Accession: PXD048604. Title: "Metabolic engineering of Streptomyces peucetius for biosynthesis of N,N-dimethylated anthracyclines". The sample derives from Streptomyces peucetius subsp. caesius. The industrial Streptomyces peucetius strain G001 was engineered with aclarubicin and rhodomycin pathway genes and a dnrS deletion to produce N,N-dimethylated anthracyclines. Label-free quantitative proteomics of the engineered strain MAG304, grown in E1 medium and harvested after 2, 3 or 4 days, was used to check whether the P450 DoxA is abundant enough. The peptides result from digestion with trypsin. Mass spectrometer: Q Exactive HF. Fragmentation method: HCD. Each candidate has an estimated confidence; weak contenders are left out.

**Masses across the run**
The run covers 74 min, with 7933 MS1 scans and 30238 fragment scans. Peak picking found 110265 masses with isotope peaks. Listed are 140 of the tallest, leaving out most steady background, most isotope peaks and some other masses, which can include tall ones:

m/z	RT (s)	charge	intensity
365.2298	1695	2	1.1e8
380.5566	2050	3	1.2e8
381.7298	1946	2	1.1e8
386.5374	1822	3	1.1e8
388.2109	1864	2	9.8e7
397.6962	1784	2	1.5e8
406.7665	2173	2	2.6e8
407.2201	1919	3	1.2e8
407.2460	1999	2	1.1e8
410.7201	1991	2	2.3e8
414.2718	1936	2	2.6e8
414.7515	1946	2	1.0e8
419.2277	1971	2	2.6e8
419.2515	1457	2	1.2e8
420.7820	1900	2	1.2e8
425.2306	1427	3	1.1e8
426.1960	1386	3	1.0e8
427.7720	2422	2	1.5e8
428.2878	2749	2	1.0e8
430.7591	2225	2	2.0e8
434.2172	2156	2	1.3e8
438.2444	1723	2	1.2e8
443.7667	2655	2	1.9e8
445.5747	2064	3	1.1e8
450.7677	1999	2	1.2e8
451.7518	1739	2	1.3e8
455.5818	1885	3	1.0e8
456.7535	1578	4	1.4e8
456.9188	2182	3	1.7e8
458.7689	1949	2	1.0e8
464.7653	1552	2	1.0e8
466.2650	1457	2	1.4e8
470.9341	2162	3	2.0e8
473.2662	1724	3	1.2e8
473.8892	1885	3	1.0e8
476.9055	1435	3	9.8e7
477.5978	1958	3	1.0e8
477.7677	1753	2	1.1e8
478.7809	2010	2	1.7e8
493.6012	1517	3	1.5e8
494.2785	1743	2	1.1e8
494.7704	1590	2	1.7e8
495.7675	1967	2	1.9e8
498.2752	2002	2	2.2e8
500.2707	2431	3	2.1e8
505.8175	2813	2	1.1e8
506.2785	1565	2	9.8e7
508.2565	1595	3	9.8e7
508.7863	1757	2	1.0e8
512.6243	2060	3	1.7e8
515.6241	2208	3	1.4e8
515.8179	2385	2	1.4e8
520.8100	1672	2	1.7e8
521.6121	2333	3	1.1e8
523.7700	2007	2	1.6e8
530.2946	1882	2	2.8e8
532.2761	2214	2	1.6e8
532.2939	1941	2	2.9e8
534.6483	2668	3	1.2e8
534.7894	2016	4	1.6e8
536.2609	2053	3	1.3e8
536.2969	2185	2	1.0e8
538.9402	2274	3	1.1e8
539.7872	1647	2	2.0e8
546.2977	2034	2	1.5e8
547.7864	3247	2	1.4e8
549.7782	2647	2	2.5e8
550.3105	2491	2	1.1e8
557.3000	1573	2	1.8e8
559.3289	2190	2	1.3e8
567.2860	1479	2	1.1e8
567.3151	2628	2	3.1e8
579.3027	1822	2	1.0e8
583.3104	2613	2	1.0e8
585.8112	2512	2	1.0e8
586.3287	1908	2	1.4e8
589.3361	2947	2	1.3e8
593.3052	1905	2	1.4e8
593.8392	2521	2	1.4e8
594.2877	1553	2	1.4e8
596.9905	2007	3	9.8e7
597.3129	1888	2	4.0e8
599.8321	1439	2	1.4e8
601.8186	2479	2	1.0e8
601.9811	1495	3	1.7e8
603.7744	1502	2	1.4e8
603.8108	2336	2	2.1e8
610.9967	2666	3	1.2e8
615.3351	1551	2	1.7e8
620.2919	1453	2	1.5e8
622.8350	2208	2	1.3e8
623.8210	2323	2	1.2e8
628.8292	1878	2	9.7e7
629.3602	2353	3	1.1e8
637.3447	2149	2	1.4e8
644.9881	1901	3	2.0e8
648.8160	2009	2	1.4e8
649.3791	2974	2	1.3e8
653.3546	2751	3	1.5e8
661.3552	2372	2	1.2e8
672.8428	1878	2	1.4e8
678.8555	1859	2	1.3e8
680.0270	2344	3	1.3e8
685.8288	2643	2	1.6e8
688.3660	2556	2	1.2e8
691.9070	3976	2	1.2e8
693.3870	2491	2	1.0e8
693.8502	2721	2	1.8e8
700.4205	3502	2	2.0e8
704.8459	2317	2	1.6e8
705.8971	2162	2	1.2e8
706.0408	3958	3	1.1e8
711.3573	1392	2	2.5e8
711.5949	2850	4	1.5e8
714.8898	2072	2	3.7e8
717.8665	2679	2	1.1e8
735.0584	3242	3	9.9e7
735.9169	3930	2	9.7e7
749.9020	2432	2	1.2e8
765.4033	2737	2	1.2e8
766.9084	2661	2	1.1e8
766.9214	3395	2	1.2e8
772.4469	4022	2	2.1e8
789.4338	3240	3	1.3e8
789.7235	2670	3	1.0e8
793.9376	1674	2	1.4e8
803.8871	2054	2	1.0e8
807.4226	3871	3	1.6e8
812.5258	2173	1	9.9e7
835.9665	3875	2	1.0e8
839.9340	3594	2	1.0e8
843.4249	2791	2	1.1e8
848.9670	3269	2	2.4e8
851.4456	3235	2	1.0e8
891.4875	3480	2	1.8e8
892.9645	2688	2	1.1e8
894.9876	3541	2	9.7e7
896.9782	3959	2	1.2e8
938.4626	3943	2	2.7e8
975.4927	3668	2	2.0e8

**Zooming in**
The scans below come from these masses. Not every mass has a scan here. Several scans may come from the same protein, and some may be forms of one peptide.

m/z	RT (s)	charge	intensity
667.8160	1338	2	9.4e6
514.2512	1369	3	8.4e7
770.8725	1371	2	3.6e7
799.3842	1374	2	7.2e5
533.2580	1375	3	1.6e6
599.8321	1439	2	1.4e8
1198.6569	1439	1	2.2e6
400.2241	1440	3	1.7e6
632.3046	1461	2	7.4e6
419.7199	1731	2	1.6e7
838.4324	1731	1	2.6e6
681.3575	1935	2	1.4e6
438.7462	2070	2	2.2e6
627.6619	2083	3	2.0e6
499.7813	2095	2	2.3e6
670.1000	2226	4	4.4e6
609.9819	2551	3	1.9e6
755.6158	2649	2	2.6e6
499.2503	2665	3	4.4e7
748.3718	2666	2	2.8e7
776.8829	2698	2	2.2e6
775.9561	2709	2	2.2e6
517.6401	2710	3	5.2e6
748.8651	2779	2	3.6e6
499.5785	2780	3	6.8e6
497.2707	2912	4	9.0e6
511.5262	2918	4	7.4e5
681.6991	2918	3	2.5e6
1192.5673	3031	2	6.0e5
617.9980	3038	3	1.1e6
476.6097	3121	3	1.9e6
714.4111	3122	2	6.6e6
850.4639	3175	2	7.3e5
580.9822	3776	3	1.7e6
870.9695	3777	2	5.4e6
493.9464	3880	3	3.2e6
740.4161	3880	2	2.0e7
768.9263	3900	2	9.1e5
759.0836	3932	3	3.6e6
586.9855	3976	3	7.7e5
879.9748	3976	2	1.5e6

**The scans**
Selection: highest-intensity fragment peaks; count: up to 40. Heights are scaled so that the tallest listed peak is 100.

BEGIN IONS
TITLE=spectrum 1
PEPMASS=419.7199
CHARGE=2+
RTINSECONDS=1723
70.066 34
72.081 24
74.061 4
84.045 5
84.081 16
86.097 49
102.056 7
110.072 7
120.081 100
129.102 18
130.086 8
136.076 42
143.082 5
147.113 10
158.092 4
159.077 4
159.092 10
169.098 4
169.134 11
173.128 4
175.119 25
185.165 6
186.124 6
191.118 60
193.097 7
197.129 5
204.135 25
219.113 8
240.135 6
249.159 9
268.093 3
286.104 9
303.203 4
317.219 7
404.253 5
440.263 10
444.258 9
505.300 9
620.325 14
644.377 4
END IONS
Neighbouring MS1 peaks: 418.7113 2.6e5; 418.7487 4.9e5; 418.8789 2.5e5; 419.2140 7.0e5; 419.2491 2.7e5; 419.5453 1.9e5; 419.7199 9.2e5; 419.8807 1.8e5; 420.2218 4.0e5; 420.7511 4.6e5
Assignment: AFDTSLGK
Estimated probability: 99%
Peak assignments: immonium F = 120.08, a2 = 191.12, immonium L/I = 86.10, y2 = 204.14, y1-H2O = 129.10, immonium K-NH3 = 84.08, y6 = 620.33, y1 = 147.11, y5 = 505.30, y1-NH3 = 130.09, b2 = 219.11, y3 = 317.22, y2-H2O = 186.12, y4 = 404.25, immonium T = 74.06

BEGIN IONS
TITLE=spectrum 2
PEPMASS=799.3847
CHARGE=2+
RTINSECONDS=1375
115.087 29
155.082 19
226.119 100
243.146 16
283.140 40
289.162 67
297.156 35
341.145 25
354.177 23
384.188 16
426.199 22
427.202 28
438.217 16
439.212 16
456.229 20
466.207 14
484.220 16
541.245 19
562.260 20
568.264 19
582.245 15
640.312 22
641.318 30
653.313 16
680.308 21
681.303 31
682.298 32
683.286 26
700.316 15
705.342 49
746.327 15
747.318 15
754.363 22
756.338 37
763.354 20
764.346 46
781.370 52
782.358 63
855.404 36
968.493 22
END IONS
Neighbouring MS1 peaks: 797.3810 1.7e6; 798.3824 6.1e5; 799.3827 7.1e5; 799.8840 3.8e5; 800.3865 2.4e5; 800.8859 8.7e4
Assignment: STPDQTIVH(+57.02)TGDNR
Estimated probability: 40%
Peak assignments: y2 = 289.16, y12^2 = 705.34, y6 = 756.34, y7 = 855.40, int PDQ = 341.15, y8 = 968.49, y5 = 562.26

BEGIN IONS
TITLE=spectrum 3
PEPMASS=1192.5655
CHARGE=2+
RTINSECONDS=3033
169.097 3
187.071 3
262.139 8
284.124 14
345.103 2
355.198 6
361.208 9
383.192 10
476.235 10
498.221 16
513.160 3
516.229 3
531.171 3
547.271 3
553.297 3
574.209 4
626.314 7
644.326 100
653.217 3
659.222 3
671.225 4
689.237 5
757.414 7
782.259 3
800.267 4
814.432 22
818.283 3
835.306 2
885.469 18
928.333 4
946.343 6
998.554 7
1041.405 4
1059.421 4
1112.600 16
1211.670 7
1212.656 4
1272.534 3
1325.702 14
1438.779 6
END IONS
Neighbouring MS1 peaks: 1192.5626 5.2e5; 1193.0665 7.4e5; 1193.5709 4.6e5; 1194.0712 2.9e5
Assignment: TGEGGGDDEQINVNLAGLPADVDK
Estimated probability: 99%
Peak assignments: y6 = 644.33, y8 = 814.43, y9 = 885.47, int PADVD = 498.22, y11 = 1112.60, y13 = 1325.70, int PAD = 284.12, int PADV = 383.19, y4 = 476.24, y3 = 361.21, y2 = 262.14, y6-H2O = 626.31, y7 = 757.41, y10 = 998.55, y12 = 1211.67, y14 = 1438.78, b10 = 946.34, b8 = 689.24, b11 = 1059.42, b10-H2O = 928.33, b9-H2O = 800.27, b11-H2O = 1041.41, b7 = 574.21, b8-H2O = 671.23, b13 = 1272.53, int PA = 169.10, y5 = 547.27, int GE = 187.07, b9 = 818.28, int GGDD = 345.10

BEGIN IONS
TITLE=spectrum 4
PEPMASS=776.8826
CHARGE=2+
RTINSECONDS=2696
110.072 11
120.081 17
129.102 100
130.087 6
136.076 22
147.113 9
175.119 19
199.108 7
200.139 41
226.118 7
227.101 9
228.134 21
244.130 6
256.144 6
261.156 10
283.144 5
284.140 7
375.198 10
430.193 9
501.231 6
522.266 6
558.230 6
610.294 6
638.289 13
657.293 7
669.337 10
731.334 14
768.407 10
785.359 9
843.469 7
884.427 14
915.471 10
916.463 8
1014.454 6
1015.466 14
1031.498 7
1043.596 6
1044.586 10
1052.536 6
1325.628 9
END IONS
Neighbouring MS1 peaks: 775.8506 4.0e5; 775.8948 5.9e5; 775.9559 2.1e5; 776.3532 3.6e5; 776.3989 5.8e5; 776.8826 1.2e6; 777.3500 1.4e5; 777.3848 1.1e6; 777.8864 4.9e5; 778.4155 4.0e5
Assignment: (+57.02)-VASDAHFVFFNNK
Estimated probability: 70%
Peak assignments: a1 = 129.10, a2 = 200.14, b2 = 228.13, immonium F = 120.08, b8 = 884.43, b6 = 638.29, immonium H = 110.07, y3 = 375.20, y5 = 669.34, y7 = 915.47, y2 = 261.16, y6 = 768.41, b7 = 785.36, y11 = 1325.63, b4 = 430.19, y1 = 147.11, b9 = 1031.50, y4 = 522.27, y8 = 1052.54, a6 = 610.29, b5 = 501.23, y1-NH3 = 130.09, y2-NH3 = 244.13

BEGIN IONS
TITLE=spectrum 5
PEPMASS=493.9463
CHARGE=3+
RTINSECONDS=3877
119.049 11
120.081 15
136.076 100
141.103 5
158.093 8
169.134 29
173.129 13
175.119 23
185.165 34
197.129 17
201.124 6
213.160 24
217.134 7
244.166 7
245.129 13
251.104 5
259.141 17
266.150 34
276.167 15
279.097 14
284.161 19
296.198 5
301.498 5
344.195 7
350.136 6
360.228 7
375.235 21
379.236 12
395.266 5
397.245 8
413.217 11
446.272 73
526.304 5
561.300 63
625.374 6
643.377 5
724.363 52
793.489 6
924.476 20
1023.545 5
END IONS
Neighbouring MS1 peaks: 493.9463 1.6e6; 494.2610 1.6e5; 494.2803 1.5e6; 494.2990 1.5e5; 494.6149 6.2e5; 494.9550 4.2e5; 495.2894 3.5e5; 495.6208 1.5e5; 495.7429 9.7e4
Assignment: IVFPVSIYDAVTR
Estimated probability: 99%
Peak assignments: immonium Y = 136.08, y4 = 446.27, y5 = 561.30, y6 = 724.36, a2 = 185.17, int PVS-H2O = 266.15, int PV-CO = 169.13, b2 = 213.16, y1 = 175.12, y3 = 375.24, y8 = 924.48, int PVS = 284.16, int PV = 197.13, y2-NH3 = 259.14, immonium F = 120.08, y2 = 276.17, int YD = 279.10, int FP = 245.13, int SI-CO = 173.13, int PVSI = 397.25, y1-NH3 = 158.09, int FP-CO = 217.13, b3 = 360.23, int VFP = 344.20, int YDA = 350.14, b6-H2O = 625.37, int SI = 201.12, y9 = 1023.55, int YD-CO = 251.10, b6 = 643.38

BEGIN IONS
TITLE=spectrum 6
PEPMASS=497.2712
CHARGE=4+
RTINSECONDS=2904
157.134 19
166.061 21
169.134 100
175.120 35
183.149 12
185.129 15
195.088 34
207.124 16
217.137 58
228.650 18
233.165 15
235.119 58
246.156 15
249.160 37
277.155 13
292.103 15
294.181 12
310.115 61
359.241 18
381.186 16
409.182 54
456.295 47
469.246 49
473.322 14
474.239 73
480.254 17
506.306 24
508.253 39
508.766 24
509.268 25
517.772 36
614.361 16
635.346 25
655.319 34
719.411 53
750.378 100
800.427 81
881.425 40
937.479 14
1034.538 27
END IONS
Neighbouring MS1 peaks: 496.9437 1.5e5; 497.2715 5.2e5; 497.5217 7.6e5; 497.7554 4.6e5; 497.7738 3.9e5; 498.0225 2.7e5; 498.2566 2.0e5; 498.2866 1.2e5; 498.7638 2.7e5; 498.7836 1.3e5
Assignment: GHDVVFLALPHGESAPLAR
Estimated probability: 99%
Peak assignments: y8 = 800.43, b3 = 310.12, int PH = 235.12, b4 = 409.18, y9^2 = 469.25, y4 = 456.30, b5 = 508.25, y10^2 = 517.77, y1 = 175.12, b2 = 195.09, b6 = 655.32, y10 = 1034.54, y10-H2O^2+i = 509.27, y10-H2O^2 = 508.77, int LA-CO = 157.13, y4^2 = 228.65, y3 = 359.24, a5 = 480.25, a4 = 381.19, int PH-CO = 207.12, y6 = 614.36, y2 = 246.16, b3-H2O = 292.10, int LA = 185.13, y9 = 937.48

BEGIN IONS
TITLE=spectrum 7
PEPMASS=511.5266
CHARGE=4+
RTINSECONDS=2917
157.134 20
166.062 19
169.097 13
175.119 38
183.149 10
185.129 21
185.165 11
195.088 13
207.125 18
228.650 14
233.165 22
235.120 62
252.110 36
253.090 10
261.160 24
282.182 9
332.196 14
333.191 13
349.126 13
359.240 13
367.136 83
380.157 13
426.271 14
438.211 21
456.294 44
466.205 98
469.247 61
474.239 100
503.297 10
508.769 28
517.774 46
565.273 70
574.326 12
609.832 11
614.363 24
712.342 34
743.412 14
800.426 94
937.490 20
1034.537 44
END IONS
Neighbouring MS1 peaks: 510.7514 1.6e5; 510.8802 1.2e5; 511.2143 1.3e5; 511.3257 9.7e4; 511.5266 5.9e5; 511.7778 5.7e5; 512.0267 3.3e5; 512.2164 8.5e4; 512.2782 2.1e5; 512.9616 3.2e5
Relative to scan 6, the neutral mass is about 57.02 Da heavier. Shared peaks include scan 6's y4, y4^2, y6, y8, y9, y9^2, y10 and y10^2. Shifted by that mass: that scan's b2 to 252.11, b3 to 367.14, b4 to 466.21, b5 to 565.27, b6 to 712.34.
Assignment: (+57.02)-GHDVVFLALPHGESAPLAR
Estimated probability: 60%
Alternative assignments: GH(+57.02)DVVFLALPHGESAPLAR 15%
Same sequence; the site is what is uncertain.
Peak assignments (best match): b4 = 466.21, y8 = 800.43, b3 = 367.14, b5 = 565.27, int PH = 235.12, y9^2 = 469.25, y10^2 = 517.77, y10 = 1034.54, y4 = 456.29, y1 = 175.12, b2 = 252.11, b6 = 712.34, y10-H2O^2 = 508.77, y6 = 614.36, int FL = 261.16, int FL-CO = 233.17, a4 = 438.21, int LA = 185.13, y9 = 937.49, int LA-CO = 157.13, int PH-CO = 207.13, y7 = 743.41, int FLA = 332.20, y4^2 = 228.65, int HG = 195.09, y3 = 359.24, b3-H2O = 349.13, int AP = 169.10, y12^2 = 609.83, int ALP = 282.18

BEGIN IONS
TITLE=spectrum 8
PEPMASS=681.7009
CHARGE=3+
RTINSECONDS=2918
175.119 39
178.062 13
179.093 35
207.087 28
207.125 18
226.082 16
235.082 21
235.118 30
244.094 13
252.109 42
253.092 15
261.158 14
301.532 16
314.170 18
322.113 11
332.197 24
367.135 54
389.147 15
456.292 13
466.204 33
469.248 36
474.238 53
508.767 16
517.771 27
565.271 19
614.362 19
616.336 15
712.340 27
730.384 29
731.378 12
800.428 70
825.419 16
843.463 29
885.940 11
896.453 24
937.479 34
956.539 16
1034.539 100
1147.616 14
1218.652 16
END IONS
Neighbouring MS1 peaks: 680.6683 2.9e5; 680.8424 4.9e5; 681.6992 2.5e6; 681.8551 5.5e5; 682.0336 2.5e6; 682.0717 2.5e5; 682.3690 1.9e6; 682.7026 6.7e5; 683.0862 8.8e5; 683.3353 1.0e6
Against scan 6, the neutral mass is about 57.03 Da heavier. The peaks in common include scan 6's y1, y4, y6, y8, y9, y9^2, y10 and y10^2. Shifted by that mass: scan 6's b2 to 252.11, b3 to 367.14, b4 to 466.20, b5 to 565.27, b6 to 712.34.
Assignment: (+57.02)-GHDVVFLALPHGESAPLAR
Estimated probability: 55%
Alternative assignments: GH(+57.02)DVVFLALPHGESAPLAR 15%
Same sequence; the site is what is uncertain.
Peak assignments (best match): y10 = 1034.54, y8 = 800.43, b3 = 367.14, b2 = 252.11, y1 = 175.12, y9^2 = 469.25, y9 = 937.48, b4 = 466.20, int PH = 235.12, b6 = 712.34, y10^2 = 517.77, int FLA = 332.20, b8 = 896.45, y6 = 614.36, b5 = 565.27, int DVV = 314.17, int PH-CO = 207.13, y10-H2O^2 = 508.77, y12 = 1218.65, b7 = 825.42, int HD = 253.09, y11 = 1147.62, int FL = 261.16, y4 = 456.29

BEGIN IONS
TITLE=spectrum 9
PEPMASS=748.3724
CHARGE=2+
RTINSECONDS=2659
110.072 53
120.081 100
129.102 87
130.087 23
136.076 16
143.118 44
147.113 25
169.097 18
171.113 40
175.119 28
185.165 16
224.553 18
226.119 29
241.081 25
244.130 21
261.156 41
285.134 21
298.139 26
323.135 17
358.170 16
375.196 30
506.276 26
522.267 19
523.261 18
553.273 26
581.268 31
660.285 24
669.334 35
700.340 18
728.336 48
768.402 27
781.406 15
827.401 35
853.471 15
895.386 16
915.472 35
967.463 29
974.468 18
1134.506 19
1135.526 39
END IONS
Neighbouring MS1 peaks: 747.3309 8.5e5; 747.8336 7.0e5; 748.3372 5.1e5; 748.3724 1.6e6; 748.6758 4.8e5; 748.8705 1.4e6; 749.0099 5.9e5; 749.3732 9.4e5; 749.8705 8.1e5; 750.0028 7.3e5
Assignment: VASDAHFVFFNNK
Estimated probability: 99%
Peak assignments: immonium F = 120.08, y1-H2O = 129.10, immonium H = 110.07, b7 = 728.34, a2 = 143.12, y2 = 261.16, b2 = 171.11, b8 = 827.40, y5 = 669.33, y7 = 915.47, b6 = 581.27, y3 = 375.20, y6 = 768.40, a6 = 553.27, y1 = 147.11, y1-NH3 = 130.09, y2-NH3 = 244.13, int HF = 285.13, y4 = 522.27, b9 = 974.47, a7 = 700.34, y3-NH3 = 358.17

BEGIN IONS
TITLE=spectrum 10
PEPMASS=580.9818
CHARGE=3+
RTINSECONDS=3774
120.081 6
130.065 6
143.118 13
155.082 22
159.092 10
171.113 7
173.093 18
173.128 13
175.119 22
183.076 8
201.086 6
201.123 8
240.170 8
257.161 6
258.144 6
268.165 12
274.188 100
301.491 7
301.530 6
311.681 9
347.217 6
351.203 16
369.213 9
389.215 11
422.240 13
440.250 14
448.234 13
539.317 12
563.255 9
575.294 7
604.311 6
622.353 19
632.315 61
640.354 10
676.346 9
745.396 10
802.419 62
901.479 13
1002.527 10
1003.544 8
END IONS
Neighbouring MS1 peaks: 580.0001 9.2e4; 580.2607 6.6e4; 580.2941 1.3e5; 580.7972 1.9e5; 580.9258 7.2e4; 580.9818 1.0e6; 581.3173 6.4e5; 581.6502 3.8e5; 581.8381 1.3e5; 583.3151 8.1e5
Assignment: EAPGLTAVTVGLGWDVR
Estimated probability: 99%
Peak assignments: y2 = 274.19, y7 = 802.42, y5 = 632.32, int PG = 155.08, y1 = 175.12, a2 = 173.09, int PGLTA = 440.25, int GL-CO = 143.12, y8 = 901.48, int VT-CO = 173.13, int PGL = 268.17, int PGLTAV = 539.32, y3 = 389.22, y6 = 745.40, y9 = 1002.53, immonium W = 159.09, int PGLT = 369.21, int VT = 201.12, b2-H2O = 183.08, y4 = 575.29, int GL = 171.11, y2-NH3 = 257.16, b2 = 201.09, int TVG = 258.14

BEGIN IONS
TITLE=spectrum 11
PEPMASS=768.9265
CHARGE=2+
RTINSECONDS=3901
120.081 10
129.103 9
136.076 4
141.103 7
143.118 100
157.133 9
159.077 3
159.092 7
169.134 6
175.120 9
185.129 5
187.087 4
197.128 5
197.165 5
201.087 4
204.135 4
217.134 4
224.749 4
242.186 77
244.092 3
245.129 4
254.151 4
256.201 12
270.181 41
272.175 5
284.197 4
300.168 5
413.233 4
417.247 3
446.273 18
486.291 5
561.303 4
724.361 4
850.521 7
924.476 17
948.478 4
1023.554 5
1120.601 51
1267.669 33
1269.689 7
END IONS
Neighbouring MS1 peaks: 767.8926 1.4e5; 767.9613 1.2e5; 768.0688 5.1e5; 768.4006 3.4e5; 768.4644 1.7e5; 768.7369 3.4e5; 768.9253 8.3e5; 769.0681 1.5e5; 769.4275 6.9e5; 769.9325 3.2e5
Against scan 5, the neutral mass is about 57.02 Da heavier. Shared peaks include that scan's y1, y4, y5, y6, y8 and y9. Shifted by that mass: scan 5's b2 to 270.18, b3 to 417.25.
Assignment: (+57.02)-IVFPVSIYDAVTR
Estimated probability: 65%
Peak assignments: a1 = 143.12, a2 = 242.19, y10 = 1120.60, b2 = 270.18, y11 = 1267.67, y4 = 446.27, y8 = 924.48, immonium F = 120.08, y1 = 175.12, int PV-CO = 169.13, y9 = 1023.55, int PV = 197.13, immonium Y = 136.08, y6 = 724.36, int FP = 245.13, int FP-CO = 217.13, y5 = 561.30, b3 = 417.25

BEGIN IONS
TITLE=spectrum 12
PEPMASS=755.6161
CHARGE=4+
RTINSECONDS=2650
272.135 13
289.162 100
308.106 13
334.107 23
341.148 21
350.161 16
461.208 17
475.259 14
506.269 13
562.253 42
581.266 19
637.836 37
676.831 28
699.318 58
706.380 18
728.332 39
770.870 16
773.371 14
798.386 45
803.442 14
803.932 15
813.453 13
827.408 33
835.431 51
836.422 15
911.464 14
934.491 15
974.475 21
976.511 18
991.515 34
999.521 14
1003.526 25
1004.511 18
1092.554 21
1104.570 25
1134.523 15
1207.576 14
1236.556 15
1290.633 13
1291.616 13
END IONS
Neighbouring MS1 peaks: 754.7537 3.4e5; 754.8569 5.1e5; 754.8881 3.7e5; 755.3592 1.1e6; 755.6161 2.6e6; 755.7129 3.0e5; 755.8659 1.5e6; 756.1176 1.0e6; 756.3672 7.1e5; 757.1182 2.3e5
Assignment: VASDAHFVFFN(+0.98)NKSTPDQTIVHTGDNR with an M+1 precursor
Estimated probability: 55%
Alternative assignments: VASDAHFVFFNN(+0.98)KSTPDQTIVHTGDNR with an M+1 precursor 35%
Peak assignments (best match): y2 = 289.16, y6 = 699.32, y7 = 798.39, y5 = 562.25, b7 = 728.33, b8 = 827.41, y12^2 = 676.83, int PDQ = 341.15, b9 = 974.48, b6 = 581.27, y4 = 461.21, y6^2 = 350.16, y14^2 = 770.87, b11 = 1236.56, y8 = 911.46, y2-NH3 = 272.14

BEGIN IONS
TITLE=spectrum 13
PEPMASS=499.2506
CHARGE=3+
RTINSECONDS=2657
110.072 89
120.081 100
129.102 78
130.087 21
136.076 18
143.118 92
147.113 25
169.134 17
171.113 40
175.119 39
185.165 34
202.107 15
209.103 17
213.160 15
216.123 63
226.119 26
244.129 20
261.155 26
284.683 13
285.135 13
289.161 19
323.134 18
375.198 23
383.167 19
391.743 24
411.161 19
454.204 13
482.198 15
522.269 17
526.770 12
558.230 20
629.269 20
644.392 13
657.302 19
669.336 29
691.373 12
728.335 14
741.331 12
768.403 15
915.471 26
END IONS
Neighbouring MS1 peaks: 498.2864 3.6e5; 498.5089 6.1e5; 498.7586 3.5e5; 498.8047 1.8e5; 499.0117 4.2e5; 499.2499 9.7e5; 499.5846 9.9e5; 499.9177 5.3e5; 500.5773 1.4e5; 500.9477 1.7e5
Same neutral mass as scan 9, at another charge and at about the same time. Shared peaks include that scan's b7, y1, y2, y3, y4, y5, y6 and y7.
Assignment: VASDAHFVFFNNK
Estimated probability: 99%
Peak assignments: immonium F = 120.08, a2 = 143.12, immonium H = 110.07, y1-H2O = 129.10, b2 = 171.11, y5 = 669.34, y7 = 915.47, y2 = 261.16, y1 = 147.11, y3 = 375.20, y1-NH3 = 130.09, y2-NH3 = 244.13, int SDAH = 411.16, y4 = 522.27, int AH = 209.10, y6 = 768.40, b7 = 728.34, int HF = 285.14, y8^2 = 526.77

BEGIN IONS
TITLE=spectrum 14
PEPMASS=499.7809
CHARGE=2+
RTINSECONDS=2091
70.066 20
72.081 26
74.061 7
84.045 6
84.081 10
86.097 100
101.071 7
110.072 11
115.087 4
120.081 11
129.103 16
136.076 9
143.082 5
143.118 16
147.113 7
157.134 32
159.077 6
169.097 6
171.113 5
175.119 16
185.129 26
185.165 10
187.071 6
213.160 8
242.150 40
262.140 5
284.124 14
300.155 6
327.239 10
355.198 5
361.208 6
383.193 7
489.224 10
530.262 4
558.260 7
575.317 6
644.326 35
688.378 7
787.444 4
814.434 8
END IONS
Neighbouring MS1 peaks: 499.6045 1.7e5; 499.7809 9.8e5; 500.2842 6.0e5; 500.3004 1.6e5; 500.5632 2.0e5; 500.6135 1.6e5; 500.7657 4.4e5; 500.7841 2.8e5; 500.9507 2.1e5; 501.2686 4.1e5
Against scan 3, this peptide measures about 1385.57 Da lighter. The peaks in common include that scan's y2, y3, y6 and y8.
Assignment: LAGLPADVDK
Estimated probability: 99%
Peak assignments: immonium L/I = 86.10, b3 = 242.15, y6 = 644.33, a2 = 157.13, immonium V = 72.08, b2 = 185.13, immonium P = 70.07, y1-H2O = 129.10, int GL-CO = 143.12, int PAD = 284.12, immonium K-NH3 = 84.08, y8 = 814.43, int PADV = 383.19, y1 = 147.11, int PA = 169.10, int AD = 187.07, int AD-CO = 159.08, y3 = 361.21, int GL = 171.11, y2 = 262.14

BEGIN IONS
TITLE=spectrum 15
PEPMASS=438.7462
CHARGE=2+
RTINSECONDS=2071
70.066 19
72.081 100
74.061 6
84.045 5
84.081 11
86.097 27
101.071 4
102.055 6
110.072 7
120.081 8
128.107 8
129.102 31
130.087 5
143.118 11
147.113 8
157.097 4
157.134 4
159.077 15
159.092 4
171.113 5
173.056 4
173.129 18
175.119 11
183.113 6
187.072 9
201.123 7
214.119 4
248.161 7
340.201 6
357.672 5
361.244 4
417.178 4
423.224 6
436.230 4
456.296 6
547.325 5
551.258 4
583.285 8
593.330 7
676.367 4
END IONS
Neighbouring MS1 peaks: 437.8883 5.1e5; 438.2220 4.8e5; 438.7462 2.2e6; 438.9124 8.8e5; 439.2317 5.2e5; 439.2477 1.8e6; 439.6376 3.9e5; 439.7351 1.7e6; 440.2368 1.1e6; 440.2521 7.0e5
Assignment: VTEWLTK
Estimated probability: 99%
Peak assignments: immonium V = 72.08, y1-H2O = 129.10, immonium L/I = 86.10, a2 = 173.13, immonium K-NH3 = 84.08, y1 = 147.11, y2 = 248.16, b2 = 201.12, immonium T = 74.06, b2-H2O = 183.11, immonium E = 102.06, immonium E-H2O = 84.05, y1-NH3 = 130.09, y4 = 547.33, immonium W = 159.09, y3 = 361.24, y5 = 676.37, int TEW = 417.18

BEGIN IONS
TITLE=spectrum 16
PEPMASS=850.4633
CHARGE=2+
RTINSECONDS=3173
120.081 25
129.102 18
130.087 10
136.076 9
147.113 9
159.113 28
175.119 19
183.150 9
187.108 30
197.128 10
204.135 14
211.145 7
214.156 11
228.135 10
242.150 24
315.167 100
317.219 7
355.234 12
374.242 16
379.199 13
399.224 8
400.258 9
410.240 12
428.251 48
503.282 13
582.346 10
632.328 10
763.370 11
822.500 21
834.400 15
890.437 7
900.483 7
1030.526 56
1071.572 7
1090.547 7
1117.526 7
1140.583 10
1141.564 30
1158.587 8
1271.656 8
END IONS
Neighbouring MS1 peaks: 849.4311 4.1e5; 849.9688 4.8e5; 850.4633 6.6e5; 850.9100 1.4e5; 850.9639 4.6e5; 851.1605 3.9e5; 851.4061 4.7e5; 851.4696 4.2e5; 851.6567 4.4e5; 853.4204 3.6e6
Assignment: none found

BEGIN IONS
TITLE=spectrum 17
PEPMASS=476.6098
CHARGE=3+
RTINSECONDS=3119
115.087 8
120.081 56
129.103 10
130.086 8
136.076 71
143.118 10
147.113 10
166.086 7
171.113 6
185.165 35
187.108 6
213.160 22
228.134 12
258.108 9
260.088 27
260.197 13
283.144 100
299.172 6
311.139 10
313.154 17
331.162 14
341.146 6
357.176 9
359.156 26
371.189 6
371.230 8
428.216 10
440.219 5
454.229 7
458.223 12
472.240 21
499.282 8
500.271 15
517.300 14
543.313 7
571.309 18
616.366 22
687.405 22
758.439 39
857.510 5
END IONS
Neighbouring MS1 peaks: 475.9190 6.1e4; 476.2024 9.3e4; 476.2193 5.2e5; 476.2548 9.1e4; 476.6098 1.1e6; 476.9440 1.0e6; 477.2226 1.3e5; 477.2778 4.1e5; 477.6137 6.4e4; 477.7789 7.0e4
Assignment: IVSGDVVAAVQELK
Estimated probability: 99%
Peak assignments: y7 = 758.44, a2 = 185.17, int SGD = 260.09, int VSGD = 359.16, y6 = 687.41, y5 = 616.37, b2 = 213.16, b5 = 472.24, b6 = 571.31, y4-NH3 = 500.27, y4 = 517.30, y2 = 260.20, int AVQE = 428.22, y1-H2O = 129.10, y1 = 147.11, int VQE = 357.18, y3-H2O = 371.23, y1-NH3 = 130.09, a6 = 543.31, b5-H2O = 454.23, int AVQ = 299.17, y8 = 857.51

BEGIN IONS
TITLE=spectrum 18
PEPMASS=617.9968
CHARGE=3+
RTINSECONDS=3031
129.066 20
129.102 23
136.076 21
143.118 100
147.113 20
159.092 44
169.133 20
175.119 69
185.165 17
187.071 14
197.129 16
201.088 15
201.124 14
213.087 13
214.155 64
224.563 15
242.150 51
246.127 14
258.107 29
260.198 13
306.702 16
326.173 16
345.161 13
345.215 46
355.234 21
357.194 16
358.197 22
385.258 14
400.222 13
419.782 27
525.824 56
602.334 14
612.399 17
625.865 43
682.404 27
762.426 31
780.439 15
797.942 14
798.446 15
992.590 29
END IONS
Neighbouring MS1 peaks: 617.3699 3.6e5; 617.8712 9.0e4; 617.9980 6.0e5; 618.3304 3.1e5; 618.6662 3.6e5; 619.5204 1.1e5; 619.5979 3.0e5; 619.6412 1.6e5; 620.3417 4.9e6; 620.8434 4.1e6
Assignment: AGEAC(+57.02)LAEPDILPALRR
Estimated probability: 99%
Peak assignments: y1 = 175.12, y9^2 = 525.82, y11^2 = 625.87, y13^2 = 762.43, b3 = 258.11, y7^2 = 419.78, y12^2 = 682.40, b2 = 129.07, y5 = 612.40, int PDI = 326.17, y5^2 = 306.70, y14^2+i = 798.45, y14^2 = 797.94, int AC(+57.02)L = 345.16

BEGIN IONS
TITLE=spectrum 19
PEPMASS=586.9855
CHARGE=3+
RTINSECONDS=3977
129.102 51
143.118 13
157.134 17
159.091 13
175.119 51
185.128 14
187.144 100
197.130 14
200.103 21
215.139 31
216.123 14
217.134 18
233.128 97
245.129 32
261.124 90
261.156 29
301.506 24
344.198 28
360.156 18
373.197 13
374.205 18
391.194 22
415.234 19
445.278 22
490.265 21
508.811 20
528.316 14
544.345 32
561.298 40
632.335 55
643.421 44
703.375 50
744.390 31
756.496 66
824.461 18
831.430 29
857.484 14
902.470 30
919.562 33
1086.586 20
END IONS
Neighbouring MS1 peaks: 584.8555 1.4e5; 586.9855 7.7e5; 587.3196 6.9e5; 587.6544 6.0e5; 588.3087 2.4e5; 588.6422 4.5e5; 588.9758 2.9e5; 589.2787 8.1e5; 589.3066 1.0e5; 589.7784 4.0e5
Assignment: TLDPFVALAQAAAVTDR
Estimated probability: 99%
Peak assignments: a2 = 187.14, y6 = 632.34, y1 = 175.12, y7 = 703.38, y5 = 561.30, b2 = 215.14, b7 = 744.39, y9 = 902.47, y8 = 831.43, int PFV = 344.20, y3 = 391.19, y4 = 490.27, y11 = 1086.59, int PFVA = 415.23, int DPF = 360.16, b8 = 857.48, b2-H2O = 197.13, int PFVAL = 528.32

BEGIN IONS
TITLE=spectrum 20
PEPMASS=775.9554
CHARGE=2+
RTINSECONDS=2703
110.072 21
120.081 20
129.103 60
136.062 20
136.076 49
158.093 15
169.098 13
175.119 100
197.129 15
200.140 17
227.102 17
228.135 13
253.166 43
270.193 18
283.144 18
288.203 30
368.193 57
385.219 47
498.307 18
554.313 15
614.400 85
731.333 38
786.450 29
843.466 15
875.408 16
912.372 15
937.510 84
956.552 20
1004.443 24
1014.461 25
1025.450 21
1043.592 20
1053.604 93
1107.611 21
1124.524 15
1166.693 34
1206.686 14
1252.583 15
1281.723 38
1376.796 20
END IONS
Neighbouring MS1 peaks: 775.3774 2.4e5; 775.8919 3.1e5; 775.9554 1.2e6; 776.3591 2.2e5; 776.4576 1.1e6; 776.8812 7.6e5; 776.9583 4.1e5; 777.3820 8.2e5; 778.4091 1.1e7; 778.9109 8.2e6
Assignment: LRDLPAVGDVAVVAR
Estimated probability: 99%
Peak assignments: y1 = 175.12, y11 = 1053.60, y6 = 614.40, b9 = 937.51, b3-NH3 = 368.19, b3 = 385.22, b2-NH3 = 253.17, y13 = 1281.72, y12 = 1166.69, y8 = 786.45, b11 = 1107.61, y10 = 956.55, b14 = 1376.80, b2 = 270.19, b4 = 498.31, b11^2 = 554.31, y1-NH3 = 158.09, b12 = 1206.69, int AVG = 228.14, int PA = 169.10

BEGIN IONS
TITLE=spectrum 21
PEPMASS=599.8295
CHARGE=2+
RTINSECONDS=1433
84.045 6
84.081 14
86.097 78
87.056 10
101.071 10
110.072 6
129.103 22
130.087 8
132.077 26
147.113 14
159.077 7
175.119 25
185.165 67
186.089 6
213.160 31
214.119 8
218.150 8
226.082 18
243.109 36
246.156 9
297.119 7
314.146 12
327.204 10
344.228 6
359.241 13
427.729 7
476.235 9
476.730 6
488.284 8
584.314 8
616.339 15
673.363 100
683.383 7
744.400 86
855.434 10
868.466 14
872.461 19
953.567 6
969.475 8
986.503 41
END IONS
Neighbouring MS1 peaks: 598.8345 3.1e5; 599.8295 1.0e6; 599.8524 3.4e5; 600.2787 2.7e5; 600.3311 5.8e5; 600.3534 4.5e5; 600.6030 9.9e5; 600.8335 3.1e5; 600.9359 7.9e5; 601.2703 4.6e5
Assignment: IVNQAGGAEIAR
Estimated probability: 99%
Peak assignments: y7 = 673.36, y8 = 744.40, immonium L/I = 86.10, a2 = 185.17, y10 = 986.50, int NQ = 243.11, b2 = 213.16, y1 = 175.12, y9 = 872.46, y6 = 616.34, y3 = 359.24, int NQA = 314.15, immonium Q = 101.07, y9-NH3 = 855.43, immonium N = 87.06, b3 = 327.20, y2 = 246.16, y4 = 488.28, y10-NH3 = 969.48, int VN = 214.12, y9-H2O^2 = 427.73, int AGG = 186.09, immonium E-H2O = 84.05

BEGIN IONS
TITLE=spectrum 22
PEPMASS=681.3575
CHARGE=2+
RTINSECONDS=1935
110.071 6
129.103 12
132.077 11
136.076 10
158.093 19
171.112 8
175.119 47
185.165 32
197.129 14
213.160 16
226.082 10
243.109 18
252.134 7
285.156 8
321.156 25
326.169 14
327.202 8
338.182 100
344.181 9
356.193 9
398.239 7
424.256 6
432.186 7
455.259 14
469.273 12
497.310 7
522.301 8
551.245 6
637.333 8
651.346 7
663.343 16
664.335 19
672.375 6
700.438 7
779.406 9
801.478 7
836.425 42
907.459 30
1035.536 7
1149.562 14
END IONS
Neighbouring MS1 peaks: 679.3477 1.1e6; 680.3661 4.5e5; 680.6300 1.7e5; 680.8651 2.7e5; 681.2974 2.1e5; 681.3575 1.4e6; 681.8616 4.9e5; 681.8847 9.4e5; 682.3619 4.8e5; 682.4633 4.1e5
Against scan 21, the neutral mass is about 163.06 Da heavier. Recurring here: that scan's b2 and b3. Moved by the same mass: that scan's y1 to 338.18 (y2 here), y3 to 522.30 (y4 here), y4 to 651.35 (y5 here), y6 to 779.41 (y7 here), y7 to 836.43 (y8 here).
Assignment: IVNQAGGAEIARY
Estimated probability: 90%
Peak assignments: y2 = 338.18, y8 = 836.43, a2 = 185.17, y9 = 907.46, y2-NH3 = 321.16, int NQ = 243.11, b2 = 213.16, y11 = 1149.56, b4 = 455.26, immonium Y = 136.08, y7 = 779.41, y4 = 522.30, b3 = 327.20, y5 = 651.35

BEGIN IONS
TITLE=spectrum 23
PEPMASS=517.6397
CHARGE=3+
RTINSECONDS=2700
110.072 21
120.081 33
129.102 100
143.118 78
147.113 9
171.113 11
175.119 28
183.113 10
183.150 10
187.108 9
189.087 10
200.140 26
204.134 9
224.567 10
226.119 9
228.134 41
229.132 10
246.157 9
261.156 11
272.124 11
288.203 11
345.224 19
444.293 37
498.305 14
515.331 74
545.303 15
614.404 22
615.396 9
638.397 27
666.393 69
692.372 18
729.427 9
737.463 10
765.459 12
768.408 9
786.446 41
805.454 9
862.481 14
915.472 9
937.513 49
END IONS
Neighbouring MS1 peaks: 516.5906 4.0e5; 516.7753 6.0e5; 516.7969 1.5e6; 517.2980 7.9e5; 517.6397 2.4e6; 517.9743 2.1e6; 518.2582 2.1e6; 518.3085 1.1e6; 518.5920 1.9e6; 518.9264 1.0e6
Same neutral mass as scan 20, in a different charge state and at about the same time. The peaks in common include scan 20's b4, b9, y1, y6 and y8.
Assignment: LRDLPAVGDVAVVAR
Estimated probability: 99%
Peak assignments: int AV-CO = 143.12, y5 = 515.33, b6 = 666.39, b9 = 937.51, int AVG = 228.13, y8 = 786.45, y4 = 444.29, y1 = 175.12, a6 = 638.40, y6 = 614.40, y3 = 345.22, b11-H2O^2 = 545.30, b4 = 498.31, b7 = 765.46, int VGD = 272.12, int AV = 171.11, y2-NH3 = 229.13, a7 = 737.46, y7 = 729.43, b8-NH3 = 805.45, y2 = 246.16

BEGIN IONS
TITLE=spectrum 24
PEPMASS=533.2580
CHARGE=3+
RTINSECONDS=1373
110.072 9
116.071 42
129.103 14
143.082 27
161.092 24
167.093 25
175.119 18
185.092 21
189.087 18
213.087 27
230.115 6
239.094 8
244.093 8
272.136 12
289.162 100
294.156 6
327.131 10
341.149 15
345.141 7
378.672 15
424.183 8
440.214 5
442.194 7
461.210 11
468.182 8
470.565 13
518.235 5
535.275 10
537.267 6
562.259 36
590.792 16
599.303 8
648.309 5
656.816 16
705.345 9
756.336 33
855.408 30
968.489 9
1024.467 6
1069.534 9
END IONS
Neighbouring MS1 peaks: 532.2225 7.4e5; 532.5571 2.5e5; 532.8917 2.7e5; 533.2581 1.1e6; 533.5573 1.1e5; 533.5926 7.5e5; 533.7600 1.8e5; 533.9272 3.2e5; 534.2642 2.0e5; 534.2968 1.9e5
Assignment: STPDQTIVH(+57.02)TGDNR
Estimated probability: 75%
Peak assignments: y2 = 289.16, y5 = 562.26, y6 = 756.34, y7 = 855.41, int PD = 213.09, a2 = 161.09, int PD-CO = 185.09, b2 = 189.09, y1 = 175.12, y11^2 = 656.82, y10-NH3^2 = 590.79, y6^2 = 378.67, int PDQ = 341.15, y12^3 = 470.57, y2-NH3 = 272.14, y4 = 461.21, y9^2 = 535.28, int DQT-H2O = 327.13, y12^2 = 705.35, immonium H = 110.07, y8 = 968.49, y9 = 1069.53, int DQ = 244.09, int H(+57.02)TGD = 468.18, y10^2 = 599.30, int TPDQ = 442.19, int DQT = 345.14, int QT = 230.12, int VH(+57.02) = 294.16, y11-NH3^2 = 648.31

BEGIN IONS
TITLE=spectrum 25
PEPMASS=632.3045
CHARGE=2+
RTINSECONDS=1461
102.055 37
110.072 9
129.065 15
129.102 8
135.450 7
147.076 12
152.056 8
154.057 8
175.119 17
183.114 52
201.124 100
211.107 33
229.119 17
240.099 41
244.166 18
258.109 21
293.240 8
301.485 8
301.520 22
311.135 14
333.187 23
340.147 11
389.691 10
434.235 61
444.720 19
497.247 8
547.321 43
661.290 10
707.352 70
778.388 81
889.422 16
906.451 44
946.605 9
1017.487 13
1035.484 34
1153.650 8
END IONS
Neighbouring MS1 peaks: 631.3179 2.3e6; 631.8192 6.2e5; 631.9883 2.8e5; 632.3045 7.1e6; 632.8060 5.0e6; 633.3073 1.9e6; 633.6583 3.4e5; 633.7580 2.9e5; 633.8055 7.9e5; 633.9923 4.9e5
Assignment: EVEQAC(+57.02)LTGTR
Estimated probability: 99%
Peak assignments: a2 = 201.12, y7 = 778.39, y6 = 707.35, y4 = 434.24, y8 = 906.45, y5 = 547.32, int EQ-H2O = 240.10, a1 = 102.06, y9 = 1035.48, b2-H2O = 211.11, y3 = 333.19, int EQ = 258.11, y8-H2O^2 = 444.72, b2 = 229.12, y1 = 175.12, y8-NH3 = 889.42, y9-H2O = 1017.49, b3-H2O = 340.15, y7^2 = 389.69

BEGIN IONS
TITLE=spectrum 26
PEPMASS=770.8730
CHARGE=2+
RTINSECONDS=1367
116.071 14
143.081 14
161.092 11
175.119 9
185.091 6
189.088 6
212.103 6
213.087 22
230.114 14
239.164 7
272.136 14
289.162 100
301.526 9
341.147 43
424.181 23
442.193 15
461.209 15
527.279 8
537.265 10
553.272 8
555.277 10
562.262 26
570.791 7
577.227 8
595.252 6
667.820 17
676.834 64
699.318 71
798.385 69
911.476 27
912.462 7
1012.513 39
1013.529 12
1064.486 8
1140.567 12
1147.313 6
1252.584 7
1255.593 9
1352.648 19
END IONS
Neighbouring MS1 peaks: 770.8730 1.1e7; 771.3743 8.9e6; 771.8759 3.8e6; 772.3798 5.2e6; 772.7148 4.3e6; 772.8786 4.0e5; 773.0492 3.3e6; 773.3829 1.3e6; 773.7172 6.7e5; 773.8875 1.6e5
Assignment: STPDQTIVHTGDNR
Estimated probability: 99%
Peak assignments: y2 = 289.16, y6 = 699.32, y7 = 798.39, y12^2 = 676.83, int PDQ = 341.15, y9 = 1012.51, y8 = 911.48, y5 = 562.26, int PD = 213.09, y12 = 1352.65, y12-H2O^2 = 667.82, int TPDQ = 442.19, y4 = 461.21, int QT = 230.11, y2-NH3 = 272.14, y10 = 1140.57, a2 = 161.09, int PDQTI = 555.28, y11 = 1255.59, y1 = 175.12, y10^2 = 570.79, b12 = 1252.58, int PD-CO = 185.09, b2 = 189.09, int QT-H2O = 212.10

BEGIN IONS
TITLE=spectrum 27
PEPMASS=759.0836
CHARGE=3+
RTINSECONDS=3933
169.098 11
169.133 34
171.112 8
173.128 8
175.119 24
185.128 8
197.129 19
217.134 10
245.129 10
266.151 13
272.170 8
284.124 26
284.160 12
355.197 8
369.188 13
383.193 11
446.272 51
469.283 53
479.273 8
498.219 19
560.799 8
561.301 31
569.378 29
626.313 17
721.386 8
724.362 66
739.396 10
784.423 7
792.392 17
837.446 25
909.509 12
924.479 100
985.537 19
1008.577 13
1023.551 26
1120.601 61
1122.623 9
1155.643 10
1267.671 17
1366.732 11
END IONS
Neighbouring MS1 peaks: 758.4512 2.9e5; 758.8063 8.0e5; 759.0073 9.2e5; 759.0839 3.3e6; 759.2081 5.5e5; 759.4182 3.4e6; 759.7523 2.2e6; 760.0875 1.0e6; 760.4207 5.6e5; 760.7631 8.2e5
Against scan 5, the neutral mass is about 795.41 Da heavier. The peaks in common include scan 5's y1, y4, y5, y6, y8 and y9. Shifted by that mass: that scan's b2 to 1008.58 (b10 here), b3 to 1155.64 (b11 here).
Assignment: GLPADVDKIVFPVSIYDAVTR
Estimated probability: 99%
Peak assignments: y8 = 924.48, y6 = 724.36, y10 = 1120.60, y4 = 446.27, int PV-CO = 169.13, y5 = 561.30, int PAD = 284.12, y9 = 1023.55, y7 = 837.45, y1 = 175.12, int PV = 197.13, int PADVD = 498.22, y11 = 1267.67, int PADVDK = 626.31, int PVS-H2O = 266.15, b10 = 1008.58, b9 = 909.51, int PVS = 284.16, y12 = 1366.73, int PA = 169.10, int PADV = 383.19, int FP = 245.13, int FP-CO = 217.13, b11 = 1155.64, y10^2 = 560.80, b2 = 171.11

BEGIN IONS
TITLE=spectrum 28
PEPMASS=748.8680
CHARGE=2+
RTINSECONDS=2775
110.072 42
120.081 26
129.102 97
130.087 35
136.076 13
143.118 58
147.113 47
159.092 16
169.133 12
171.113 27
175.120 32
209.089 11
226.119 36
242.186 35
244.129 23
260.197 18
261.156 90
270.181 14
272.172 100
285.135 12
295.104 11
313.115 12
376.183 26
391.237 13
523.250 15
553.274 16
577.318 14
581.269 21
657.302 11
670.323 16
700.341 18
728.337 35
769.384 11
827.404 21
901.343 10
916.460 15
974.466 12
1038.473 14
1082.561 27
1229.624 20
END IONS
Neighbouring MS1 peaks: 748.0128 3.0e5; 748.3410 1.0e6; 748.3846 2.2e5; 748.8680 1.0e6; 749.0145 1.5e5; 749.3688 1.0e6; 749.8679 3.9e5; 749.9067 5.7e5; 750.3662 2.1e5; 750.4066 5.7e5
Relative to scan 9, the neutral mass is about 0.99 Da heavier. Recurring here: scan 9's b2, b6, b7, b8, b9, y1 and y2. Shifted by that mass: that scan's y3 to 376.18, y4 to 523.25, y5 to 670.32, y6 to 769.38, y7 to 916.46.
Assignment: VASDAHFVFFN(+0.98)NK
Estimated probability: 85%
Peak assignments: y1-H2O = 129.10, y2 = 261.16, a2 = 143.12, y1 = 147.11, immonium H = 110.07, b7 = 728.34, y1-NH3 = 130.09, b2 = 171.11, immonium F = 120.08, y3 = 376.18, y2-NH3 = 244.13, b6 = 581.27, b8 = 827.40, a7 = 700.34, y5 = 670.32, a6 = 553.27, y7 = 916.46, y4 = 523.25, b9 = 974.47, int HF = 285.14, y6 = 769.38

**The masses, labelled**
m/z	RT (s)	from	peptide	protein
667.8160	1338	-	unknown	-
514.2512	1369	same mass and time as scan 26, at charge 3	STPDQTIVHTGDNR	TerD family protein (A0ABY6IAE5)
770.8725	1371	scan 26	STPDQTIVHTGDNR	TerD family protein (A0ABY6IAE5)
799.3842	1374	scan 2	STPDQTIVH(+57.02)TGDNR (only a guess)	TerD family protein (A0ABY6IAE5), if the peptide is right
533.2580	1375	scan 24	STPDQTIVH(+57.02)TGDNR (uncertain)	TerD family protein (A0ABY6IAE5), if the peptide is right
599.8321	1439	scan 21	IVNQAGGAEIAR	TerD family protein (A0ABY6IAE5)
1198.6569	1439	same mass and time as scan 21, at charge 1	IVNQAGGAEIAR	TerD family protein (A0ABY6IAE5)
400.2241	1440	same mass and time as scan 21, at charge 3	IVNQAGGAEIAR	TerD family protein (A0ABY6IAE5)
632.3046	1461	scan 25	EVEQAC(+57.02)LTGTR	-
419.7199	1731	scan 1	AFDTSLGK	-
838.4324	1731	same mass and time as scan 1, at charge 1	AFDTSLGK	-
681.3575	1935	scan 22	IVNQAGGAEIARY	TerD family protein (A0ABY6IAE5)
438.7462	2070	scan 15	VTEWLTK	-
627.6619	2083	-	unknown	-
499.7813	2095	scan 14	LAGLPADVDK	TerD family protein (A0ABY6IAE5)
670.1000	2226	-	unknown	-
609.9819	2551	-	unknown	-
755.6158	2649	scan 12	VASDAHFVFFN(+0.98)NKSTPDQTIVHTGDNR with an M+1 precursor (uncertain)	TerD family protein (A0ABY6IAE5)
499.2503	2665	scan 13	VASDAHFVFFNNK	TerD family protein (A0ABY6IAE5)
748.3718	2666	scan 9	VASDAHFVFFNNK	TerD family protein (A0ABY6IAE5)
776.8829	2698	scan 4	(+57.02)-VASDAHFVFFNNK (uncertain)	TerD family protein (A0ABY6IAE5), if the peptide is right
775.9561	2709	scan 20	LRDLPAVGDVAVVAR	-
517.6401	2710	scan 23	LRDLPAVGDVAVVAR	-
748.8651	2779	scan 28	VASDAHFVFFN(+0.98)NK	TerD family protein (A0ABY6IAE5)
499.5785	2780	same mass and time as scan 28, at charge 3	VASDAHFVFFN(+0.98)NK	TerD family protein (A0ABY6IAE5)
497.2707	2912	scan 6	GHDVVFLALPHGESAPLAR	-
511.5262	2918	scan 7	(+57.02)-GHDVVFLALPHGESAPLAR (uncertain)	-
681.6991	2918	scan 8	(+57.02)-GHDVVFLALPHGESAPLAR (uncertain)	-
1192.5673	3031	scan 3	TGEGGGDDEQINVNLAGLPADVDK	TerD family protein (A0ABY6IAE5)
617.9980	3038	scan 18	AGEAC(+57.02)LAEPDILPALRR	-
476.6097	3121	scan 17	IVSGDVVAAVQELK	-
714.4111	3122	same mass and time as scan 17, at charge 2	IVSGDVVAAVQELK	-
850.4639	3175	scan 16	unknown	-
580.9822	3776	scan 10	EAPGLTAVTVGLGWDVR	TerD family protein (A0ABY6IAE5)
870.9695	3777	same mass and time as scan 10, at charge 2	EAPGLTAVTVGLGWDVR	TerD family protein (A0ABY6IAE5)
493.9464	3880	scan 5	IVFPVSIYDAVTR	TerD family protein (A0ABY6IAE5)
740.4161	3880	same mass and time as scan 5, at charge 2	IVFPVSIYDAVTR	TerD family protein (A0ABY6IAE5)
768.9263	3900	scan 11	(+57.02)-IVFPVSIYDAVTR (uncertain)	TerD family protein (A0ABY6IAE5), if the peptide is right
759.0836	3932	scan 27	GLPADVDKIVFPVSIYDAVTR	TerD family protein (A0ABY6IAE5)
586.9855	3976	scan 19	TLDPFVALAQAAAVTDR	-
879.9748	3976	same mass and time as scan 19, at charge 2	TLDPFVALAQAAAVTDR	-

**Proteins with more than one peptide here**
- Scans 3, 5, 9, 10, 12, 13, 14, 21, 22, 26, 27 and 28: 10 peptides of TerD family protein (OGH68_16525, A0ABY6IAE5). These scans cover residues 16-32, 54-117 and 131-143 of its 191 residues. Scans 2, 4, 11 and 24 may belong here too.